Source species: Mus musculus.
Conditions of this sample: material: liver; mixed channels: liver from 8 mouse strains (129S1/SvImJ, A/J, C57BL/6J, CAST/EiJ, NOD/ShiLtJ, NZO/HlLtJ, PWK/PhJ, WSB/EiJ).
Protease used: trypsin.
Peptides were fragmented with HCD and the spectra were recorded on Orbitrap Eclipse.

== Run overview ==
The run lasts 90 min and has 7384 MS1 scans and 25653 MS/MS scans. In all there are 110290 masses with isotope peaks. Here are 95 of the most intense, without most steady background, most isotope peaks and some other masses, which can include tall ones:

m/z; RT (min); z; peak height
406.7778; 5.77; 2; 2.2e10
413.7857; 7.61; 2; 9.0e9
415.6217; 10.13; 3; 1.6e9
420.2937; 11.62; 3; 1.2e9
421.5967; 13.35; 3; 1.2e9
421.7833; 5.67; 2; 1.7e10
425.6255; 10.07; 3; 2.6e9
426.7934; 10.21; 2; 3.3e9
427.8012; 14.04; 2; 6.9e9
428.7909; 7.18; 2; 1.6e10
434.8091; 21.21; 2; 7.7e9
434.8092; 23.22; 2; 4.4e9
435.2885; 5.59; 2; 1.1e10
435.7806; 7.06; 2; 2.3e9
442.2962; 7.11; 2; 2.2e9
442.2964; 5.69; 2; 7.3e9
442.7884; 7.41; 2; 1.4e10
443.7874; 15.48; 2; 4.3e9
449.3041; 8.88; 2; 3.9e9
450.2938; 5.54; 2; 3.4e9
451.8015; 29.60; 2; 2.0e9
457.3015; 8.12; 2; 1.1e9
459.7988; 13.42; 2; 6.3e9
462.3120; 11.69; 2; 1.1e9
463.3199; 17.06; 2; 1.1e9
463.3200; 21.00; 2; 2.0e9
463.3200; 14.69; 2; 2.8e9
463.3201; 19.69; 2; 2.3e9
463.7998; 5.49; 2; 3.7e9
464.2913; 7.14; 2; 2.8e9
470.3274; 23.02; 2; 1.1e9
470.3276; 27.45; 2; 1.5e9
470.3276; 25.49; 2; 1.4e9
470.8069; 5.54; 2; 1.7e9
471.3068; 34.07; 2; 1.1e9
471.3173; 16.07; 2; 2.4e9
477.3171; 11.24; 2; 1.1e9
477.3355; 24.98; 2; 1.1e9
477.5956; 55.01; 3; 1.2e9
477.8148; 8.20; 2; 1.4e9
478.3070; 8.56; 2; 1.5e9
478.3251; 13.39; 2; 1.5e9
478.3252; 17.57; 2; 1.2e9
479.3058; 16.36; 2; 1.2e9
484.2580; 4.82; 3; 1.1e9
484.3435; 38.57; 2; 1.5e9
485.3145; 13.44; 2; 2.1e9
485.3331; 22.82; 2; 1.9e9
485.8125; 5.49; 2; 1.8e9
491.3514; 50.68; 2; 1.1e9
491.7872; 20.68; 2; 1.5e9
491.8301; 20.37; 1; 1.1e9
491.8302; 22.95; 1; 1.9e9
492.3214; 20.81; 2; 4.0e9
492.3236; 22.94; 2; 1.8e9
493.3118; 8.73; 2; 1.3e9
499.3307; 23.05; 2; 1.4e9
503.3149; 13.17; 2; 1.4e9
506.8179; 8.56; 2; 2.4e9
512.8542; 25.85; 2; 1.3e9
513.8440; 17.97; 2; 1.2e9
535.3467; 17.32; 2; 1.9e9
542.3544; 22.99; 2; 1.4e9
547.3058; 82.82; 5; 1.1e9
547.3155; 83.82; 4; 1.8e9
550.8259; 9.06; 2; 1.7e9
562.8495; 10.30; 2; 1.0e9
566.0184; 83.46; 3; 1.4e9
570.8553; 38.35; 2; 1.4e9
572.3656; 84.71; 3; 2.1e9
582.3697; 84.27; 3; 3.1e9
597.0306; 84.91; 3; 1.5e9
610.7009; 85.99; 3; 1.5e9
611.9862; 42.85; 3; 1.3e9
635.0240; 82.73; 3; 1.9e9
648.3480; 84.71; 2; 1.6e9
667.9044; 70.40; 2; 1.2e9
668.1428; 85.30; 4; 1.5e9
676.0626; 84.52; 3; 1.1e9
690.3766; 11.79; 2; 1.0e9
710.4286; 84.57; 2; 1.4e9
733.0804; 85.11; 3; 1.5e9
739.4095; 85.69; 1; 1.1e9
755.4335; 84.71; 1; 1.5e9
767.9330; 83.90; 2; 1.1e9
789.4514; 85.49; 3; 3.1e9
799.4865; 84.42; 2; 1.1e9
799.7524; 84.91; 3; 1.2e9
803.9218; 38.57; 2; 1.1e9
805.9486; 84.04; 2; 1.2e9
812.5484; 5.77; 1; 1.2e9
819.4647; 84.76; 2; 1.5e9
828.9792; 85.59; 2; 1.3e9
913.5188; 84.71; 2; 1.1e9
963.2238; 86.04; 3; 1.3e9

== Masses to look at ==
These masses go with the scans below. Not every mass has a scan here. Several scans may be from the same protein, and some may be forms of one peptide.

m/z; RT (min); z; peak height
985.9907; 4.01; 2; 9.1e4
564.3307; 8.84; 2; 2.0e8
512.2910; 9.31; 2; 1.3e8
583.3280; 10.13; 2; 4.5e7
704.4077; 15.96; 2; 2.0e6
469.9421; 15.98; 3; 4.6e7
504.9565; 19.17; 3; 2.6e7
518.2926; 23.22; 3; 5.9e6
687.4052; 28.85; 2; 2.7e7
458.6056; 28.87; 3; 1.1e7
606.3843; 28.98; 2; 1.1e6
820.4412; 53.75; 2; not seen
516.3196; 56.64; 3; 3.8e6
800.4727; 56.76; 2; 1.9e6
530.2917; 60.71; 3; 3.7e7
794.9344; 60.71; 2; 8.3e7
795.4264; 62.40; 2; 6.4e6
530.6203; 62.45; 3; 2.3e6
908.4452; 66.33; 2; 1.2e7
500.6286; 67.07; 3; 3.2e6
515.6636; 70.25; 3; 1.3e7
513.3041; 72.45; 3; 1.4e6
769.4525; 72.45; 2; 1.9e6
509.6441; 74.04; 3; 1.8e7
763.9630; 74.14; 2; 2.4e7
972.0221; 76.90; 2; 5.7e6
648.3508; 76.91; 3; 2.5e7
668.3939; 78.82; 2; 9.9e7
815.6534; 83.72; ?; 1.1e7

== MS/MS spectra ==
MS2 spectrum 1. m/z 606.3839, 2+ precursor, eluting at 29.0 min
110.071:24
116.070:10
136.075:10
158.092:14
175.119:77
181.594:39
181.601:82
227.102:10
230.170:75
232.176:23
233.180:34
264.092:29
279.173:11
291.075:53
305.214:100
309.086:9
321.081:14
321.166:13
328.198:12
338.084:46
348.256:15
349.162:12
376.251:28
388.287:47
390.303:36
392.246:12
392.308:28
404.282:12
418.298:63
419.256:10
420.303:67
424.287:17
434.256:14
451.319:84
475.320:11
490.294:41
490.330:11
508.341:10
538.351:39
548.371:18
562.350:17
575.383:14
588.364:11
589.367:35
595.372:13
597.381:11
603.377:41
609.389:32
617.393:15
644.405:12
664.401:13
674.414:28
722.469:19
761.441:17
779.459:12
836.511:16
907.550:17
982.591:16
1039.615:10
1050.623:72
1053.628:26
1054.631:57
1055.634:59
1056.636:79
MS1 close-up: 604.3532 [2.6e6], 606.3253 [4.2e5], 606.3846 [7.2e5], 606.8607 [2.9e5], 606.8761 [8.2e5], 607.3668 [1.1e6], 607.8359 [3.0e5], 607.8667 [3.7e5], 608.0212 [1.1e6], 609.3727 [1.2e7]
Best candidate: [TMTpro]-IGAGASK[TMTpro]
P(correct): 0.45
From: Rho GTPase-activating protein 17 (Arhgap17, Q3UIA2), if the peptide is right
Peak identities: 451.319 = y1; 538.351 = y2; 609.389 = y3; 418.298 = b1; 475.320 = b2; 603.377 = b4; 674.414 = b5; 761.441 = b6; 390.303 = a1; 575.383 = a4; 597.381 = precursor-H2O²⁺; 305.214 = tag ion

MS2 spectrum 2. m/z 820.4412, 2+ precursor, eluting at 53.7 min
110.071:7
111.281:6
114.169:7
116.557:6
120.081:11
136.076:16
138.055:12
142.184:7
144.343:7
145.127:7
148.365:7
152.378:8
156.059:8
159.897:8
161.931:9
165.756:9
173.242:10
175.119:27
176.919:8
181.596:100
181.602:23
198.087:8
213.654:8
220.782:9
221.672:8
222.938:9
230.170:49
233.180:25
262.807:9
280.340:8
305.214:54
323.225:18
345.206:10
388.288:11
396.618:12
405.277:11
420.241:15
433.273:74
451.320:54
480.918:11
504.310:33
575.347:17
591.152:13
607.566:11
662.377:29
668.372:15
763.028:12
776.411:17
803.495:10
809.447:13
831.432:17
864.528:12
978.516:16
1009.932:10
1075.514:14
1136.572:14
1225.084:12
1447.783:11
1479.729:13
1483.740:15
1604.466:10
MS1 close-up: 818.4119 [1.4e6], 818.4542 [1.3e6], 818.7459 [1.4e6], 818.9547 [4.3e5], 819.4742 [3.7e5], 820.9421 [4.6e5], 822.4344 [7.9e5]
Best candidate: [TMTpro]-QAASFYCNK[TMTpro]
P(correct): 0.99
From: 4-hydroxyphenylpyruvate dioxygenase (Hpd, P49429)
Peak identities: 451.320 = y1; 668.372 = y3; 831.432 = y4; 1136.572 = y7; 433.273 = b1; 504.310 = b2; 575.347 = b3; 662.377 = b4; 809.447 = b5; 1075.514 = b7; 405.277 = a1; 120.081 = F immonium; 136.076 = Y immonium; 305.214 = tag ion

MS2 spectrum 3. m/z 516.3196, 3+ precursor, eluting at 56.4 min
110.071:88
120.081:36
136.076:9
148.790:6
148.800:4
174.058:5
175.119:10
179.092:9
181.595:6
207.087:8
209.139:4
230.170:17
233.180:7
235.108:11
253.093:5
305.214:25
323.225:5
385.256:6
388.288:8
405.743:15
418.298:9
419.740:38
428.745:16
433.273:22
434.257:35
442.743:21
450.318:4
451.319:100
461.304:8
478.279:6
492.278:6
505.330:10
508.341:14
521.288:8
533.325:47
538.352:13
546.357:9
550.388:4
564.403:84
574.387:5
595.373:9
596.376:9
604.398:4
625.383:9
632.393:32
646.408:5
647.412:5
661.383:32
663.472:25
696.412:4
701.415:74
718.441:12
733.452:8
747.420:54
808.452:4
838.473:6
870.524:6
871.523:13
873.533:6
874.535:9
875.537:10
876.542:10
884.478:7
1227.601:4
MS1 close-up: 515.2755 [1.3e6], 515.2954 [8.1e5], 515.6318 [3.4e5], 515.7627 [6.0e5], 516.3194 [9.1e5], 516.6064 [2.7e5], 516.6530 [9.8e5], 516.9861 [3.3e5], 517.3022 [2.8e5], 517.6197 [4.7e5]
Best candidate: [TMTpro]-EVVS[Formyl]HVIK[TMTpro]
P(correct): 0.90
From: 4-hydroxyphenylpyruvate dioxygenase (Hpd, P49429)
Peak identities: 451.319 = y1; 564.403 = y2; 663.472 = y3; 434.257 = b1; 533.325 = b2; 632.393 = b3; 747.420 = b4; 884.478 = b5; 442.743 = b5²⁺; 492.278 = b6²⁺; 505.330 = a2; 604.398 = a3; 253.093 = int S[Formyl]H; 110.071 = H immonium; 305.214 = tag ion

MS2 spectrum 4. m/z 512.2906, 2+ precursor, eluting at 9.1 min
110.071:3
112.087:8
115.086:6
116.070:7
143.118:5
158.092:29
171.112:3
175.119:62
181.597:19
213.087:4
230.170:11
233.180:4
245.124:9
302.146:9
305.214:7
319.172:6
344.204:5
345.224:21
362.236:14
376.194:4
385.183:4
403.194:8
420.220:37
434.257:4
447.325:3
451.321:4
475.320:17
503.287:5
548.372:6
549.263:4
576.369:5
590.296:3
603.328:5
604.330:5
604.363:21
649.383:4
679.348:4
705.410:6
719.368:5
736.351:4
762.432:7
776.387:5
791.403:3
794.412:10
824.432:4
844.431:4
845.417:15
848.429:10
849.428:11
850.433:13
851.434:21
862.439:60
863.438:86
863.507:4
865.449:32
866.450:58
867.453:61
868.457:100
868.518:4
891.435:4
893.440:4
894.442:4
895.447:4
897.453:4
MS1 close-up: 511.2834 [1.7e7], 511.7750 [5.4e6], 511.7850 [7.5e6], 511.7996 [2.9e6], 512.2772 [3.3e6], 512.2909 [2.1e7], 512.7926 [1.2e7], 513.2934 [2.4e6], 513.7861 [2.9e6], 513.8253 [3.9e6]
Best candidate: [TMTpro]-GLETGSR
P(correct): 0.98
From: 4-hydroxyphenylpyruvate dioxygenase (Hpd, P49429)
Peak identities: 175.119 = y1; 319.172 = y3; 420.220 = y4; 549.263 = y5; 362.236 = b1; 475.320 = b2; 604.363 = b3; 705.410 = b4; 762.432 = b5; 158.092 = y1-NH3; 245.124 = y2-NH3; 302.146 = y3-NH3; 403.194 = y4-NH3; 447.325 = a2; 576.369 = a3; 503.287 = precursor-H2O²⁺; 112.087 = R-NH3 immonium; 305.214 = tag ion

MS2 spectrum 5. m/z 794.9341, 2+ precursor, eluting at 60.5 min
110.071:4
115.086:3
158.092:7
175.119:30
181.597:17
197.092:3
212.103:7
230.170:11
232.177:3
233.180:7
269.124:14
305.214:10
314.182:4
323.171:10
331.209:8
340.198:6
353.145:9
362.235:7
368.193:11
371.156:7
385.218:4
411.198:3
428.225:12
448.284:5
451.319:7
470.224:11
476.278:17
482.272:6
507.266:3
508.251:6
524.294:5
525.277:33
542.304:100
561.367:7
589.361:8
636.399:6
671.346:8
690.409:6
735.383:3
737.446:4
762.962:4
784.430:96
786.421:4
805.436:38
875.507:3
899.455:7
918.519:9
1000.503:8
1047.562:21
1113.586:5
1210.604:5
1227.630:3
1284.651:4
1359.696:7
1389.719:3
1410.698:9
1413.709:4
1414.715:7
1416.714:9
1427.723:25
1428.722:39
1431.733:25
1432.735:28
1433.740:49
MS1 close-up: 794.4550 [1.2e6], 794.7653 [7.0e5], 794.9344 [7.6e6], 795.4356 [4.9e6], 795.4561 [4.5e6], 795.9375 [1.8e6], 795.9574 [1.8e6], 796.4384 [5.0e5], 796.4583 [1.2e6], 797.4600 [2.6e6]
Best candidate: [TMTpro]-GNLTDLEPNGVR
P(correct): 0.99
From: 4-hydroxyphenylpyruvate dioxygenase (Hpd, P49429)
Peak identities: 175.119 = y1; 331.209 = y3; 542.304 = y5; 671.346 = y6; 784.430 = y7; 899.455 = y8; 1000.503 = y9; 1113.586 = y10; 1227.630 = y11; 362.235 = b1; 476.278 = b2; 589.361 = b3; 690.409 = b4; 805.436 = b5; 918.519 = b6; 1047.562 = b7; 158.092 = y1-NH3; 314.182 = y3-NH3; 428.225 = y4-NH3; 525.277 = y5-NH3; 1210.604 = y11-NH3; 448.284 = a2; 561.367 = a3; 786.421 = precursor-NH3²⁺; 212.103 = int PN; 269.124 = int PNG; 368.193 = int PNGV; 305.214 = tag ion

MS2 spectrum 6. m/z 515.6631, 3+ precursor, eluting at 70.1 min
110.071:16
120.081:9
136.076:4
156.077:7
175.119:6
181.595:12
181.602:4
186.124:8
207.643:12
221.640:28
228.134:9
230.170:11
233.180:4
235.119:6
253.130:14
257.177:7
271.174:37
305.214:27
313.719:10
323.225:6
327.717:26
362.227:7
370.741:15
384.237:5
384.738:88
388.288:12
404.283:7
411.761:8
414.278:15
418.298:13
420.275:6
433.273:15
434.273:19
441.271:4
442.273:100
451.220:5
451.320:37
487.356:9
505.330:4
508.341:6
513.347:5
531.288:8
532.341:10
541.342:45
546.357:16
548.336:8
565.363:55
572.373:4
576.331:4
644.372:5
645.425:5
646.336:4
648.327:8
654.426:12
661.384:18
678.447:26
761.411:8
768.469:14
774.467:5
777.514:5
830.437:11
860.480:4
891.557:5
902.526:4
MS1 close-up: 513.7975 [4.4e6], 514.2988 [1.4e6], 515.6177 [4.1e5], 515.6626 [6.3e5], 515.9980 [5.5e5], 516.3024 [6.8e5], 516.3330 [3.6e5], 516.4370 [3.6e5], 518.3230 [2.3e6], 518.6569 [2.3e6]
Best candidate: [TMTpro]-HVLNVLNK[TMTpro]
P(correct): 0.99
From: Glutathione synthetase (Gss, P51855)
Peak identities: 451.320 = y1; 565.363 = y2; 678.447 = y3; 777.514 = y4; 891.557 = y5; 442.273 = b1; 221.640 = b1²⁺; 541.342 = b2; 271.174 = b2²⁺; 654.426 = b3; 327.717 = b3²⁺; 768.469 = b4; 384.738 = b4²⁺; 434.273 = b5²⁺; 548.336 = y2-NH3; 414.278 = a1; 513.347 = a2; 228.134 = int LN; 110.071 = H immonium; 305.214 = tag ion

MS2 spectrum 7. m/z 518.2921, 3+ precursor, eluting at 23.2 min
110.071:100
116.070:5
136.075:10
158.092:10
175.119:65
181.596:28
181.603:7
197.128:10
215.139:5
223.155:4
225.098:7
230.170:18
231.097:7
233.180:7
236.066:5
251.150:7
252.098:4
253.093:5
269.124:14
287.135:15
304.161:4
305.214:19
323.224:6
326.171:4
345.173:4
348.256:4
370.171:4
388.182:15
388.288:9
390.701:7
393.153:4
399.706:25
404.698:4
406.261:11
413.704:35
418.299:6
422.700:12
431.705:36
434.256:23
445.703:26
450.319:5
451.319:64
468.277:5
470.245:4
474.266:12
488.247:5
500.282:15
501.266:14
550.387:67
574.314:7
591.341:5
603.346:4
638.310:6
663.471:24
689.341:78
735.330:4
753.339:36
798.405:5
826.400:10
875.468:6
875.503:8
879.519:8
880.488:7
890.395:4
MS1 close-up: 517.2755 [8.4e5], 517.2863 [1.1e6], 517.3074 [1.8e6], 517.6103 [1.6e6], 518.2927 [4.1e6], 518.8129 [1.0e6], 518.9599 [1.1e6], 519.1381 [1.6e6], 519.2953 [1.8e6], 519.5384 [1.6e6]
Best candidate: [TMTpro]-EM[Oxidation]GDHLVK[TMTpro]
P(correct): 0.99
From: 4-hydroxyphenylpyruvate dioxygenase (Hpd, P49429)
Peak identities: 451.319 = y1; 550.387 = y2; 663.471 = y3; 434.256 = b1; 638.310 = b3; 753.339 = b4; 890.395 = b5; 445.703 = b5²⁺; 574.314 = b3-CH4SO; 689.341 = b4-CH4SO; 735.330 = b4-H2O; 826.400 = b5-CH4SO; 406.261 = a1; 110.071 = H immonium; 305.214 = tag ion

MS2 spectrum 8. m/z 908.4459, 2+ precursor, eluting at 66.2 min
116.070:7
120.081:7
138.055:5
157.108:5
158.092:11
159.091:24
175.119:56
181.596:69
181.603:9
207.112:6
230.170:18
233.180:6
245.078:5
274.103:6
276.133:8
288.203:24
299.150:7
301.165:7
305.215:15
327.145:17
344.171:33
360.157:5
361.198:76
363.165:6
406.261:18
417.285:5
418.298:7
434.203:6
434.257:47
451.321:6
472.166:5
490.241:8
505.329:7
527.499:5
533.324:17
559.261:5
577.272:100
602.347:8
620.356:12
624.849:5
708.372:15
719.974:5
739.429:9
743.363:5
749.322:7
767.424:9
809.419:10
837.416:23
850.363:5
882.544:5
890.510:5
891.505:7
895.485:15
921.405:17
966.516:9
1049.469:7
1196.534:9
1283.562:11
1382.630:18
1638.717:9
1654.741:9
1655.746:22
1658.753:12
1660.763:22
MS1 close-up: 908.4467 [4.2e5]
Best candidate: [TMTpro]-EVSFQATGDSEWR
P(correct): 0.99
From: Complement component 1 Q subcomponent-binding protein, mitochondrial (C1qbp, O35658)
Peak identities: 175.119 = y1; 361.198 = y2; 490.241 = y3; 577.272 = y4; 749.322 = y6; 850.363 = y7; 921.405 = y8; 1049.469 = y9; 1196.534 = y10; 1283.562 = y11; 1382.630 = y12; 434.257 = b1; 533.324 = b2; 620.356 = b3; 767.424 = b4; 895.485 = b5; 966.516 = b6; 157.108 = y1-H2O; 158.092 = y1-NH3; 344.171 = y2-NH3; 559.261 = y4-H2O; 602.347 = b3-H2O; 406.261 = a1; 505.329 = a2; 739.429 = a4; 274.103 = int TGD; 276.133 = int FQ; 363.165 = int SFQ; 434.203 = int SFQA; 120.081 = F immonium; 159.091 = W immonium; 305.215 = tag ion

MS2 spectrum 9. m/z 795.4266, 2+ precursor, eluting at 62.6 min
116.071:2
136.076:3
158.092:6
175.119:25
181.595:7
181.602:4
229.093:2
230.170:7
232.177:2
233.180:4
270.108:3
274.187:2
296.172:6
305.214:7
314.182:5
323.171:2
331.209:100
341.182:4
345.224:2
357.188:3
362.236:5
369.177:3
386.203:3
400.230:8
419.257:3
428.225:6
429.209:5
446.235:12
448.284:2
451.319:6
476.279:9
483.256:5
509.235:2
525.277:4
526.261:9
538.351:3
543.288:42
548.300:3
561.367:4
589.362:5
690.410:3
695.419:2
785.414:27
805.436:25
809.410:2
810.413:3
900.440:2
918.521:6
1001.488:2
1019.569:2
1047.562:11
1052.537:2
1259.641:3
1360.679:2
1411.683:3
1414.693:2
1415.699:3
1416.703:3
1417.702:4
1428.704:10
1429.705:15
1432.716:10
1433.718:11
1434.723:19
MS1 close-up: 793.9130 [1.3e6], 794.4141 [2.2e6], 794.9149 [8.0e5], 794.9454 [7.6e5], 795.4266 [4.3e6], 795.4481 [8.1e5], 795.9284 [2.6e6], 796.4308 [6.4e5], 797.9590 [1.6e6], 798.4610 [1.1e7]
Relative to scan 5, this peptide measures about 0.99 Da heavier. Recurring here: that scan's b2, b3, b4, b5, b6, b7, y1 and y3. Shifted by that mass: scan 5's y5 to 543.288, y7 to 785.414, y8 to 900.440, y9 to 1001.488.
Best candidate: [TMTpro]-GNLTDLEPN[Deamidated]GVR
P(correct): 0.99
From: 4-hydroxyphenylpyruvate dioxygenase (Hpd, P49429)
Peak identities: 175.119 = y1; 274.187 = y2; 331.209 = y3; 446.235 = y4; 543.288 = y5; 785.414 = y7; 900.440 = y8; 1001.488 = y9; 362.236 = b1; 476.279 = b2; 589.362 = b3; 690.410 = b4; 805.436 = b5; 918.521 = b6; 1047.562 = b7; 1259.641 = b9; 158.092 = y1-NH3; 314.182 = y3-NH3; 428.225 = y4-H2O; 429.209 = y4-NH3; 526.261 = y5-NH3; 448.284 = a2; 561.367 = a3; 1019.569 = a7; 270.108 = int PN[Deamidated]G; 369.177 = int PN[Deamidated]GV; 305.214 = tag ion

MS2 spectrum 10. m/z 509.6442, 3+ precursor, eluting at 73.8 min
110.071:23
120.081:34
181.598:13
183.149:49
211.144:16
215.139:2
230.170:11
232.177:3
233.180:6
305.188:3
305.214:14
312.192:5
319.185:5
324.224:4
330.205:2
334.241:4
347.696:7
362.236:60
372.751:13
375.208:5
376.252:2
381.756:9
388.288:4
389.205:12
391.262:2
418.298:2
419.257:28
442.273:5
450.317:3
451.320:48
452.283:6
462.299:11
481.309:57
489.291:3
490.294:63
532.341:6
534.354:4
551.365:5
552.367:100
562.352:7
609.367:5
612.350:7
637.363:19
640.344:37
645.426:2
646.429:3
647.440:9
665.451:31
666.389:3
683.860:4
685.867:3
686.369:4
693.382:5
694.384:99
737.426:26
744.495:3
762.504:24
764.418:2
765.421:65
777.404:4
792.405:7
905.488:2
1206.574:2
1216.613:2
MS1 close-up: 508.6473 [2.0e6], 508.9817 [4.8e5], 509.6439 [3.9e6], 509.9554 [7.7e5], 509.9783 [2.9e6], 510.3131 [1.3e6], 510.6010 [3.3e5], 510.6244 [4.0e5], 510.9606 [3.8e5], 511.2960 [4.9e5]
Best candidate: [TMTpro]-NAFGAPLTK[TMTpro]
P(correct): 0.99
From: Short-chain specific acyl-CoA dehydrogenase, mitochondrial (Acads, Q07417)
Peak identities: 451.320 = y1; 552.367 = y2; 665.451 = y3; 762.504 = y4; 381.756 = y4²⁺; 419.257 = b1; 490.294 = b2; 637.363 = b3; 694.384 = b4; 765.421 = b5; 534.354 = y2-H2O; 647.440 = y3-H2O; 324.224 = y3-H2O²⁺; 744.495 = y4-H2O; 372.751 = y4-H2O²⁺; 391.262 = a1; 462.299 = a2; 609.367 = a3; 666.389 = a4; 737.426 = a5; 183.149 = int PL-CO; 211.144 = int PL; 215.139 = int LT; 312.192 = int PLT; 120.081 = F immonium; 305.214 = tag ion

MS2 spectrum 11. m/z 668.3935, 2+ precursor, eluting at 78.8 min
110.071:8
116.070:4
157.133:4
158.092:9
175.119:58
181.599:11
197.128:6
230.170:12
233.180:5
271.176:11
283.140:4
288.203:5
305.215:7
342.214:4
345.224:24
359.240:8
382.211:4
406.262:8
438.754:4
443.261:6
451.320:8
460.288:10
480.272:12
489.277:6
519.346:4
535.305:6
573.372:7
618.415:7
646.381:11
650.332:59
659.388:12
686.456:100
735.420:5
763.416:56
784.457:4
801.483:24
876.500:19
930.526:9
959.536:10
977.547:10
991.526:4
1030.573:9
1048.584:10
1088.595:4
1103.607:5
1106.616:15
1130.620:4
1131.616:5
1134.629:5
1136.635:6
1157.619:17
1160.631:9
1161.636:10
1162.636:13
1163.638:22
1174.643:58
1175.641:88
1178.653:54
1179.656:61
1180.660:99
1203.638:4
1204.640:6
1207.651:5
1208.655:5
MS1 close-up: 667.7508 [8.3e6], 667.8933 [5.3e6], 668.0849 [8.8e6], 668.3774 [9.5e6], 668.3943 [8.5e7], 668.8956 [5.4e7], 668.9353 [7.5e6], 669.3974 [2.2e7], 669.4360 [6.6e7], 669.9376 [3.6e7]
Best candidate: [TMTpro]-TEDIITAIR
P(correct): 0.99
From: 4-hydroxyphenylpyruvate dioxygenase (Hpd, P49429)
Peak identities: 175.119 = y1; 288.203 = y2; 359.240 = y3; 460.288 = y4; 573.372 = y5; 686.456 = y6; 801.483 = y7; 930.526 = y8; 406.262 = b1; 535.305 = b2; 650.332 = b3; 763.416 = b4; 876.500 = b5; 977.547 = b6; 1048.584 = b7; 158.092 = y1-NH3; 271.176 = y2-NH3; 342.214 = y3-NH3; 443.261 = y4-NH3; 784.457 = y7-NH3; 959.536 = b6-H2O; 1030.573 = b7-H2O; 735.420 = a4; 659.388 = precursor-H2O²⁺; 305.215 = tag ion

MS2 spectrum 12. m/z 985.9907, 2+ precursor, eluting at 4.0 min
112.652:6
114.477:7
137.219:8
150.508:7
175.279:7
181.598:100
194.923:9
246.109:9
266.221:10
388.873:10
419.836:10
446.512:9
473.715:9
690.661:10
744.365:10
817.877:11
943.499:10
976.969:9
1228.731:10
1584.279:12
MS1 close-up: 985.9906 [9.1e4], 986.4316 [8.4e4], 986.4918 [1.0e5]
Best candidate: no reliable match

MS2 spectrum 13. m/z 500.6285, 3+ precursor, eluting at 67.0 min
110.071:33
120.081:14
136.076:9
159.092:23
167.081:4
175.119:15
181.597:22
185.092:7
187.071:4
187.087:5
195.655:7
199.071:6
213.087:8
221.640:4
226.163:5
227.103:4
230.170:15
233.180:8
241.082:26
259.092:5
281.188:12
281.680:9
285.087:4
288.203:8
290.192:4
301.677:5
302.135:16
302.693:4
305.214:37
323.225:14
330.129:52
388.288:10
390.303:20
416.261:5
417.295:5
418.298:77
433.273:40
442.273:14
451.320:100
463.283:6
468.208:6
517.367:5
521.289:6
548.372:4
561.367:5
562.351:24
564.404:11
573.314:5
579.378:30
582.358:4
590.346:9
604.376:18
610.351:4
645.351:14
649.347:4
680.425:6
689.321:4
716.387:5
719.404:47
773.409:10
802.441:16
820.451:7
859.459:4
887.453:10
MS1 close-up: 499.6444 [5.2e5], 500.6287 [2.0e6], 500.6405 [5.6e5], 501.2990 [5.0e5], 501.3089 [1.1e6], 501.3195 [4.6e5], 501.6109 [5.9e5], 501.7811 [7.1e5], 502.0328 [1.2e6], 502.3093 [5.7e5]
Best candidate: [TMTpro]-IWDTTQK[TMTpro]
P(correct): 0.75
From: WD repeat-containing protein 1 (Wdr1, O88342), if the peptide is right
Peak identities: 451.320 = y1; 226.163 = y1²⁺; 579.378 = y2; 290.192 = y2²⁺; 680.425 = y3; 418.298 = b1; 604.376 = b2; 719.404 = b3; 820.451 = b4; 561.367 = y2-H2O; 562.351 = y2-NH3; 281.680 = y2-NH3²⁺; 802.441 = b4-H2O; 390.303 = a1; 159.092 = W immonium; 305.214 = tag ion

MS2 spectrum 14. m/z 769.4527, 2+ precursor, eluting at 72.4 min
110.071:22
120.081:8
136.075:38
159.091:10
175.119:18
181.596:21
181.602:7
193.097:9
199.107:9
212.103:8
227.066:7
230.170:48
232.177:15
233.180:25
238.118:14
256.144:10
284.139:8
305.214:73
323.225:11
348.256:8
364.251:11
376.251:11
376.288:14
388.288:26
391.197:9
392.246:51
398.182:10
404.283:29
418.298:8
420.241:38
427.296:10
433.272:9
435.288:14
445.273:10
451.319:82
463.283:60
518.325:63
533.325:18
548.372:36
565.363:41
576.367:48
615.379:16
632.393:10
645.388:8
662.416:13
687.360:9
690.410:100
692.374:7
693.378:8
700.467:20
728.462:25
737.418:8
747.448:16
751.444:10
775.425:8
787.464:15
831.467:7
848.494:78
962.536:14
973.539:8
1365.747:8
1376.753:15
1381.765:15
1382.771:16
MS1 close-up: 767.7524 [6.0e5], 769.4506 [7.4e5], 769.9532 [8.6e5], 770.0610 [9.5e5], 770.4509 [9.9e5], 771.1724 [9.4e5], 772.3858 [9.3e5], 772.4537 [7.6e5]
Best candidate: [TMTpro]-SALNPWNK[TMTpro]
P(correct): 0.99
From: 4-hydroxyphenylpyruvate dioxygenase (Hpd, P49429)
Peak identities: 451.319 = y1; 565.363 = y2; 751.444 = y3; 848.494 = y4; 962.536 = y5; 392.246 = b1; 463.283 = b2; 576.367 = b3; 690.410 = b4; 787.464 = b5; 973.539 = b6; 831.467 = y4-NH3; 445.273 = b2-H2O; 364.251 = a1; 435.288 = a2; 548.372 = a3; 662.416 = a4; 212.103 = int NP; 256.144 = int PW-CO; 284.139 = int PW; 398.182 = int NPW; 159.091 = W immonium; 305.214 = tag ion

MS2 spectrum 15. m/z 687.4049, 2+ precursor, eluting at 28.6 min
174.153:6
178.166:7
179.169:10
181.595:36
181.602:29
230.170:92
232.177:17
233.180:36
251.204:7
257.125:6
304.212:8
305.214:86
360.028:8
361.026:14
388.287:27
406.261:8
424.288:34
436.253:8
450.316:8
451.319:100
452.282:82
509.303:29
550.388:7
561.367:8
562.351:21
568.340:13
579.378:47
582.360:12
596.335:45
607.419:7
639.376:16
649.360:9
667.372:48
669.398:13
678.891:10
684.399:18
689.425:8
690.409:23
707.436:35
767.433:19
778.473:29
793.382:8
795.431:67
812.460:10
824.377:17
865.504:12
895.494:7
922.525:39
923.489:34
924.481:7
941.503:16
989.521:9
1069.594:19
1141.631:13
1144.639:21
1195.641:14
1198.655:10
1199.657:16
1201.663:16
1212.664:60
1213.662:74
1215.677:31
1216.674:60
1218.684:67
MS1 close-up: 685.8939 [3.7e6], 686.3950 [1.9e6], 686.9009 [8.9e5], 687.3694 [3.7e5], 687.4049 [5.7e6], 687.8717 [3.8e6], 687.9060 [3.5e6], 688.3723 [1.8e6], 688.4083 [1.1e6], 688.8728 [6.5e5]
Best candidate: [TMTpro]-FGSAQQK[TMTpro]
P(correct): 0.99
From: Short-chain specific acyl-CoA dehydrogenase, mitochondrial (Acads, Q07417)
Peak identities: 451.319 = y1; 579.378 = y2; 707.436 = y3; 778.473 = y4; 865.504 = y5; 922.525 = y6; 452.282 = b1; 509.303 = b2; 596.335 = b3; 667.372 = b4; 795.431 = b5; 923.489 = b6; 561.367 = y2-H2O; 562.351 = y2-NH3; 689.425 = y3-H2O; 690.409 = y3-NH3; 649.360 = b4-H2O; 424.288 = a1; 568.340 = a3; 639.376 = a4; 767.433 = a5; 895.494 = a6; 678.891 = precursor-NH3²⁺; 257.125 = int QQ; 305.214 = tag ion

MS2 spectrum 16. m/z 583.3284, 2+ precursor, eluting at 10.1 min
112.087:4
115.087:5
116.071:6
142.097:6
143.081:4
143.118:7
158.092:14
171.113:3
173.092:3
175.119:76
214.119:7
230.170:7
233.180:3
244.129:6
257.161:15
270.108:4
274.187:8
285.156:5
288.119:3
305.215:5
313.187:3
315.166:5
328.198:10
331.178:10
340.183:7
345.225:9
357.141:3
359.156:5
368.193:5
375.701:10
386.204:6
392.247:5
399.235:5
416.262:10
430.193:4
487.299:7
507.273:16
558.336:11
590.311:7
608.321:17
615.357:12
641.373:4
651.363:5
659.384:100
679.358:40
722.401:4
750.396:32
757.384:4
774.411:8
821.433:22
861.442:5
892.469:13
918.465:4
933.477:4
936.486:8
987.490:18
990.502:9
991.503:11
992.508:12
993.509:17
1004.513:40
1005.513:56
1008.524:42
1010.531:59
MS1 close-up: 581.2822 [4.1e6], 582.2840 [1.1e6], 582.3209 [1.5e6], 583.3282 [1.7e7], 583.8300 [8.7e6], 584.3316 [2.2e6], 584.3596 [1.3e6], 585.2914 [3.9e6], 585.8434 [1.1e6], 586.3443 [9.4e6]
Best candidate: [TMTpro]-SDTAAAAVR
P(correct): 0.99
From: Ubiquitin-like modifier-activating enzyme 1 (Uba1, Q02053)
Peak identities: 175.119 = y1; 274.187 = y2; 345.225 = y3; 416.262 = y4; 487.299 = y5; 558.336 = y6; 659.384 = y7; 774.411 = y8; 392.247 = b1; 507.273 = b2; 608.321 = b3; 679.358 = b4; 750.396 = b5; 821.433 = b6; 892.469 = b7; 158.092 = y1-NH3; 257.161 = y2-NH3; 328.198 = y3-NH3; 399.235 = y4-NH3; 641.373 = y7-H2O; 757.384 = y8-NH3; 590.311 = b3-H2O; 651.363 = a4; 722.401 = a5; 115.087 = int AA-CO; 143.081 = int AA; 143.118 = int AV-CO; 171.113 = int AV; 173.092 = int TA; 214.119 = int AAA; 244.129 = int TAA; 270.108 = int DTA-H2O; 285.156 = int AAAA; 288.119 = int DTA; 313.187 = int AAAV; 315.166 = int TAAA; 359.156 = int DTAA; 112.087 = R-NH3 immonium; 305.215 = tag ion

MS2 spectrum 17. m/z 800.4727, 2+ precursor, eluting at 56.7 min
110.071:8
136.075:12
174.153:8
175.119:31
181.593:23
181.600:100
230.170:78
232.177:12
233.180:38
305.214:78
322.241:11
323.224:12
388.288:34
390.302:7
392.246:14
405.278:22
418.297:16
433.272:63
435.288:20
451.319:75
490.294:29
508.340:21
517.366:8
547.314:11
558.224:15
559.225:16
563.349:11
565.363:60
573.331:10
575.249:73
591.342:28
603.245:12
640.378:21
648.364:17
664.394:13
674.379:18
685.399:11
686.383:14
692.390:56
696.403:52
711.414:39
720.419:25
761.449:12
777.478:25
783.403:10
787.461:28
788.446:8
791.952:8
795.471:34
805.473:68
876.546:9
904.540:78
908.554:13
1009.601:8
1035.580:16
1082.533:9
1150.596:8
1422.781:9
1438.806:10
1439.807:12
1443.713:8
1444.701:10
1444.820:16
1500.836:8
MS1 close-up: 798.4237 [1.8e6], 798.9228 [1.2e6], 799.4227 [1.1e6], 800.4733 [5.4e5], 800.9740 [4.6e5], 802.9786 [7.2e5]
Best candidate: [TMTpro]-QGTTLVMNK[TMTpro]
P(correct): 0.99
From: Glutathione synthetase (Gss, P51855)
Peak identities: 451.319 = y1; 565.363 = y2; 696.403 = y3; 795.471 = y4; 908.554 = y5; 1009.601 = y6; 433.272 = b1; 490.294 = b2; 591.342 = b3; 692.390 = b4; 805.473 = b5; 904.540 = b6; 1035.580 = b7; 547.314 = y7-NH3²⁺; 573.331 = b3-H2O; 674.379 = b4-H2O; 787.461 = b5-H2O; 788.446 = b5-NH3; 405.278 = a1; 563.349 = a3; 664.394 = a4; 777.478 = a5; 876.546 = a6; 791.952 = precursor-NH3²⁺; 305.214 = tag ion

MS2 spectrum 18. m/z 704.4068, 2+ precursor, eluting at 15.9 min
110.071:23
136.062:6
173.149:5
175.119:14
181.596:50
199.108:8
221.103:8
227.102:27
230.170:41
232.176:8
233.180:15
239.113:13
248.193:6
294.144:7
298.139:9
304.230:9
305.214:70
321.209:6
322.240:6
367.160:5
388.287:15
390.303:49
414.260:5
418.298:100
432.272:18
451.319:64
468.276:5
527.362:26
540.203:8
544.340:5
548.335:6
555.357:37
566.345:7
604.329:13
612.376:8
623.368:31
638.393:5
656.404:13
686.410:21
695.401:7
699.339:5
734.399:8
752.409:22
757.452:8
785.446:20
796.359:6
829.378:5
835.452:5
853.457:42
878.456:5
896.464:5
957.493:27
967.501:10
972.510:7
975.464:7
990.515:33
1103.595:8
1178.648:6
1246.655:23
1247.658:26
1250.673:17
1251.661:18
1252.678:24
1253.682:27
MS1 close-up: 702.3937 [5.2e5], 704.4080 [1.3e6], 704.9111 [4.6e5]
Best candidate: [TMTpro]-LHTEGDK[TMTpro]
P(correct): 0.99
From: Complement component 1 Q subcomponent-binding protein, mitochondrial (C1qbp, O35658)
Peak identities: 451.319 = y1; 566.345 = y2; 623.368 = y3; 752.409 = y4; 853.457 = y5; 990.515 = y6; 418.298 = b1; 555.357 = b2; 656.404 = b3; 785.446 = b4; 957.493 = b6; 548.335 = y2-H2O; 734.399 = y4-H2O; 835.452 = y5-H2O; 972.510 = y6-H2O; 638.393 = b3-H2O; 390.303 = a1; 527.362 = a2; 757.452 = a4; 695.401 = precursor-H2O²⁺; 221.103 = int HT-H2O; 239.113 = int HT; 110.071 = H immonium; 305.214 = tag ion

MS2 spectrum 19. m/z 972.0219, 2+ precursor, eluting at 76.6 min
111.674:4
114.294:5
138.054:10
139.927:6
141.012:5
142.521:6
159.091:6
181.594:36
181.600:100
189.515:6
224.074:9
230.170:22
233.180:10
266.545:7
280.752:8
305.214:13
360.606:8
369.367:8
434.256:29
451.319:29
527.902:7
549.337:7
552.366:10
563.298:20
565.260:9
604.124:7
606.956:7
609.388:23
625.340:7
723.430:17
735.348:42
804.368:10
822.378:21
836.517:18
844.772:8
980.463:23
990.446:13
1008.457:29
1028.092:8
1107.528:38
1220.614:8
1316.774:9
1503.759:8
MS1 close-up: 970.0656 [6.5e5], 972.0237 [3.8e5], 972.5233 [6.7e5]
Best candidate: [TMTpro]-EEGDSWVLNGTK[TMTpro]
P(correct): 0.99
From: Short-chain specific acyl-CoA dehydrogenase, mitochondrial (Acads, Q07417)
Peak identities: 451.319 = y1; 552.366 = y2; 609.388 = y3; 723.430 = y4; 836.517 = y5; 434.256 = b1; 563.298 = b2; 735.348 = b4; 822.378 = b5; 1008.457 = b6; 1107.528 = b7; 1220.614 = b8; 804.368 = b5-H2O; 990.446 = b6-H2O; 980.463 = a6; 159.091 = W immonium; 305.214 = tag ion

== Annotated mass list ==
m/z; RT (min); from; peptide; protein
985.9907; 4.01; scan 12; not assigned; -
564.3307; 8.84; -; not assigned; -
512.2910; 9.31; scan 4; [TMTpro]-GLETGSR; Hpd
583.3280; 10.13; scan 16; [TMTpro]-SDTAAAAVR; Uba1
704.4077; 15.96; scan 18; [TMTpro]-LHTEGDK[TMTpro]; C1qbp
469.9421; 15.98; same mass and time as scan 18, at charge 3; [TMTpro]-LHTEGDK[TMTpro]; C1qbp
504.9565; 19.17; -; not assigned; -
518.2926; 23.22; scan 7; [TMTpro]-EM[Oxidation]GDHLVK[TMTpro]; Hpd
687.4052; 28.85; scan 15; [TMTpro]-FGSAQQK[TMTpro]; Acads
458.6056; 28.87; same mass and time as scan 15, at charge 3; [TMTpro]-FGSAQQK[TMTpro]; Acads
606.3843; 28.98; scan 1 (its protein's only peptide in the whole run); [TMTpro]-IGAGASK[TMTpro] (only a guess); Arhgap17, if the peptide is right (rests on one peptide)
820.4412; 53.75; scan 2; [TMTpro]-QAASFYCNK[TMTpro]; Hpd
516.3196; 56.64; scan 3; [TMTpro]-EVVS[Formyl]HVIK[TMTpro]; Hpd
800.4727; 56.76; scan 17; [TMTpro]-QGTTLVMNK[TMTpro]; Gss
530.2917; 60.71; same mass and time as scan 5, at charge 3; [TMTpro]-GNLTDLEPNGVR; Hpd
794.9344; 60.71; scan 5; [TMTpro]-GNLTDLEPNGVR; Hpd
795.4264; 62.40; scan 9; [TMTpro]-GNLTDLEPN[Deamidated]GVR; Hpd
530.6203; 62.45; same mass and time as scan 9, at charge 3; [TMTpro]-GNLTDLEPN[Deamidated]GVR; Hpd
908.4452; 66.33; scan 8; [TMTpro]-EVSFQATGDSEWR; C1qbp
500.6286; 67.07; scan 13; [TMTpro]-IWDTTQK[TMTpro] (uncertain); Wdr1, if the peptide is right
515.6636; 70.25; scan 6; [TMTpro]-HVLNVLNK[TMTpro]; Gss
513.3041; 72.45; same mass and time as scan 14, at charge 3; [TMTpro]-SALNPWNK[TMTpro]; Hpd
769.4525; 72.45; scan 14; [TMTpro]-SALNPWNK[TMTpro]; Hpd
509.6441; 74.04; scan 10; [TMTpro]-NAFGAPLTK[TMTpro]; Acads
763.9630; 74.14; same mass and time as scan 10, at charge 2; [TMTpro]-NAFGAPLTK[TMTpro]; Acads
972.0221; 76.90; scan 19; [TMTpro]-EEGDSWVLNGTK[TMTpro]; Acads
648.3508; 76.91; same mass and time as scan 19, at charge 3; [TMTpro]-EEGDSWVLNGTK[TMTpro]; Acads
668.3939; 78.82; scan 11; [TMTpro]-TEDIITAIR; Hpd
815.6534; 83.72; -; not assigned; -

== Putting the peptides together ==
- Scans 2, 3, 4, 5, 7, 9, 11 and 14: 7 peptides of 4-hydroxyphenylpyruvate dioxygenase (Hpd, P49429). These scans cover residues 31-39, 49-63, 73-88, 271-279 and 379-390 of its 393 residues.
- Scans 6 and 17: 2 peptides of Glutathione synthetase (Gss, P51855). These scans cover residues 165-172 and 435-443 of its 474 residues.
- Scans 8 and 18: 2 peptides of Complement component 1 Q subcomponent-binding protein, mitochondrial (C1qbp, O35658). These scans cover residues 71-77 and 204-216 of its 278 residues.
- Scans 10, 15 and 19: 3 peptides of Short-chain specific acyl-CoA dehydrogenase, mitochondrial (Acads, Q07417). These scans cover residues 130-136, 172-183 and 298-306 of its 412 residues.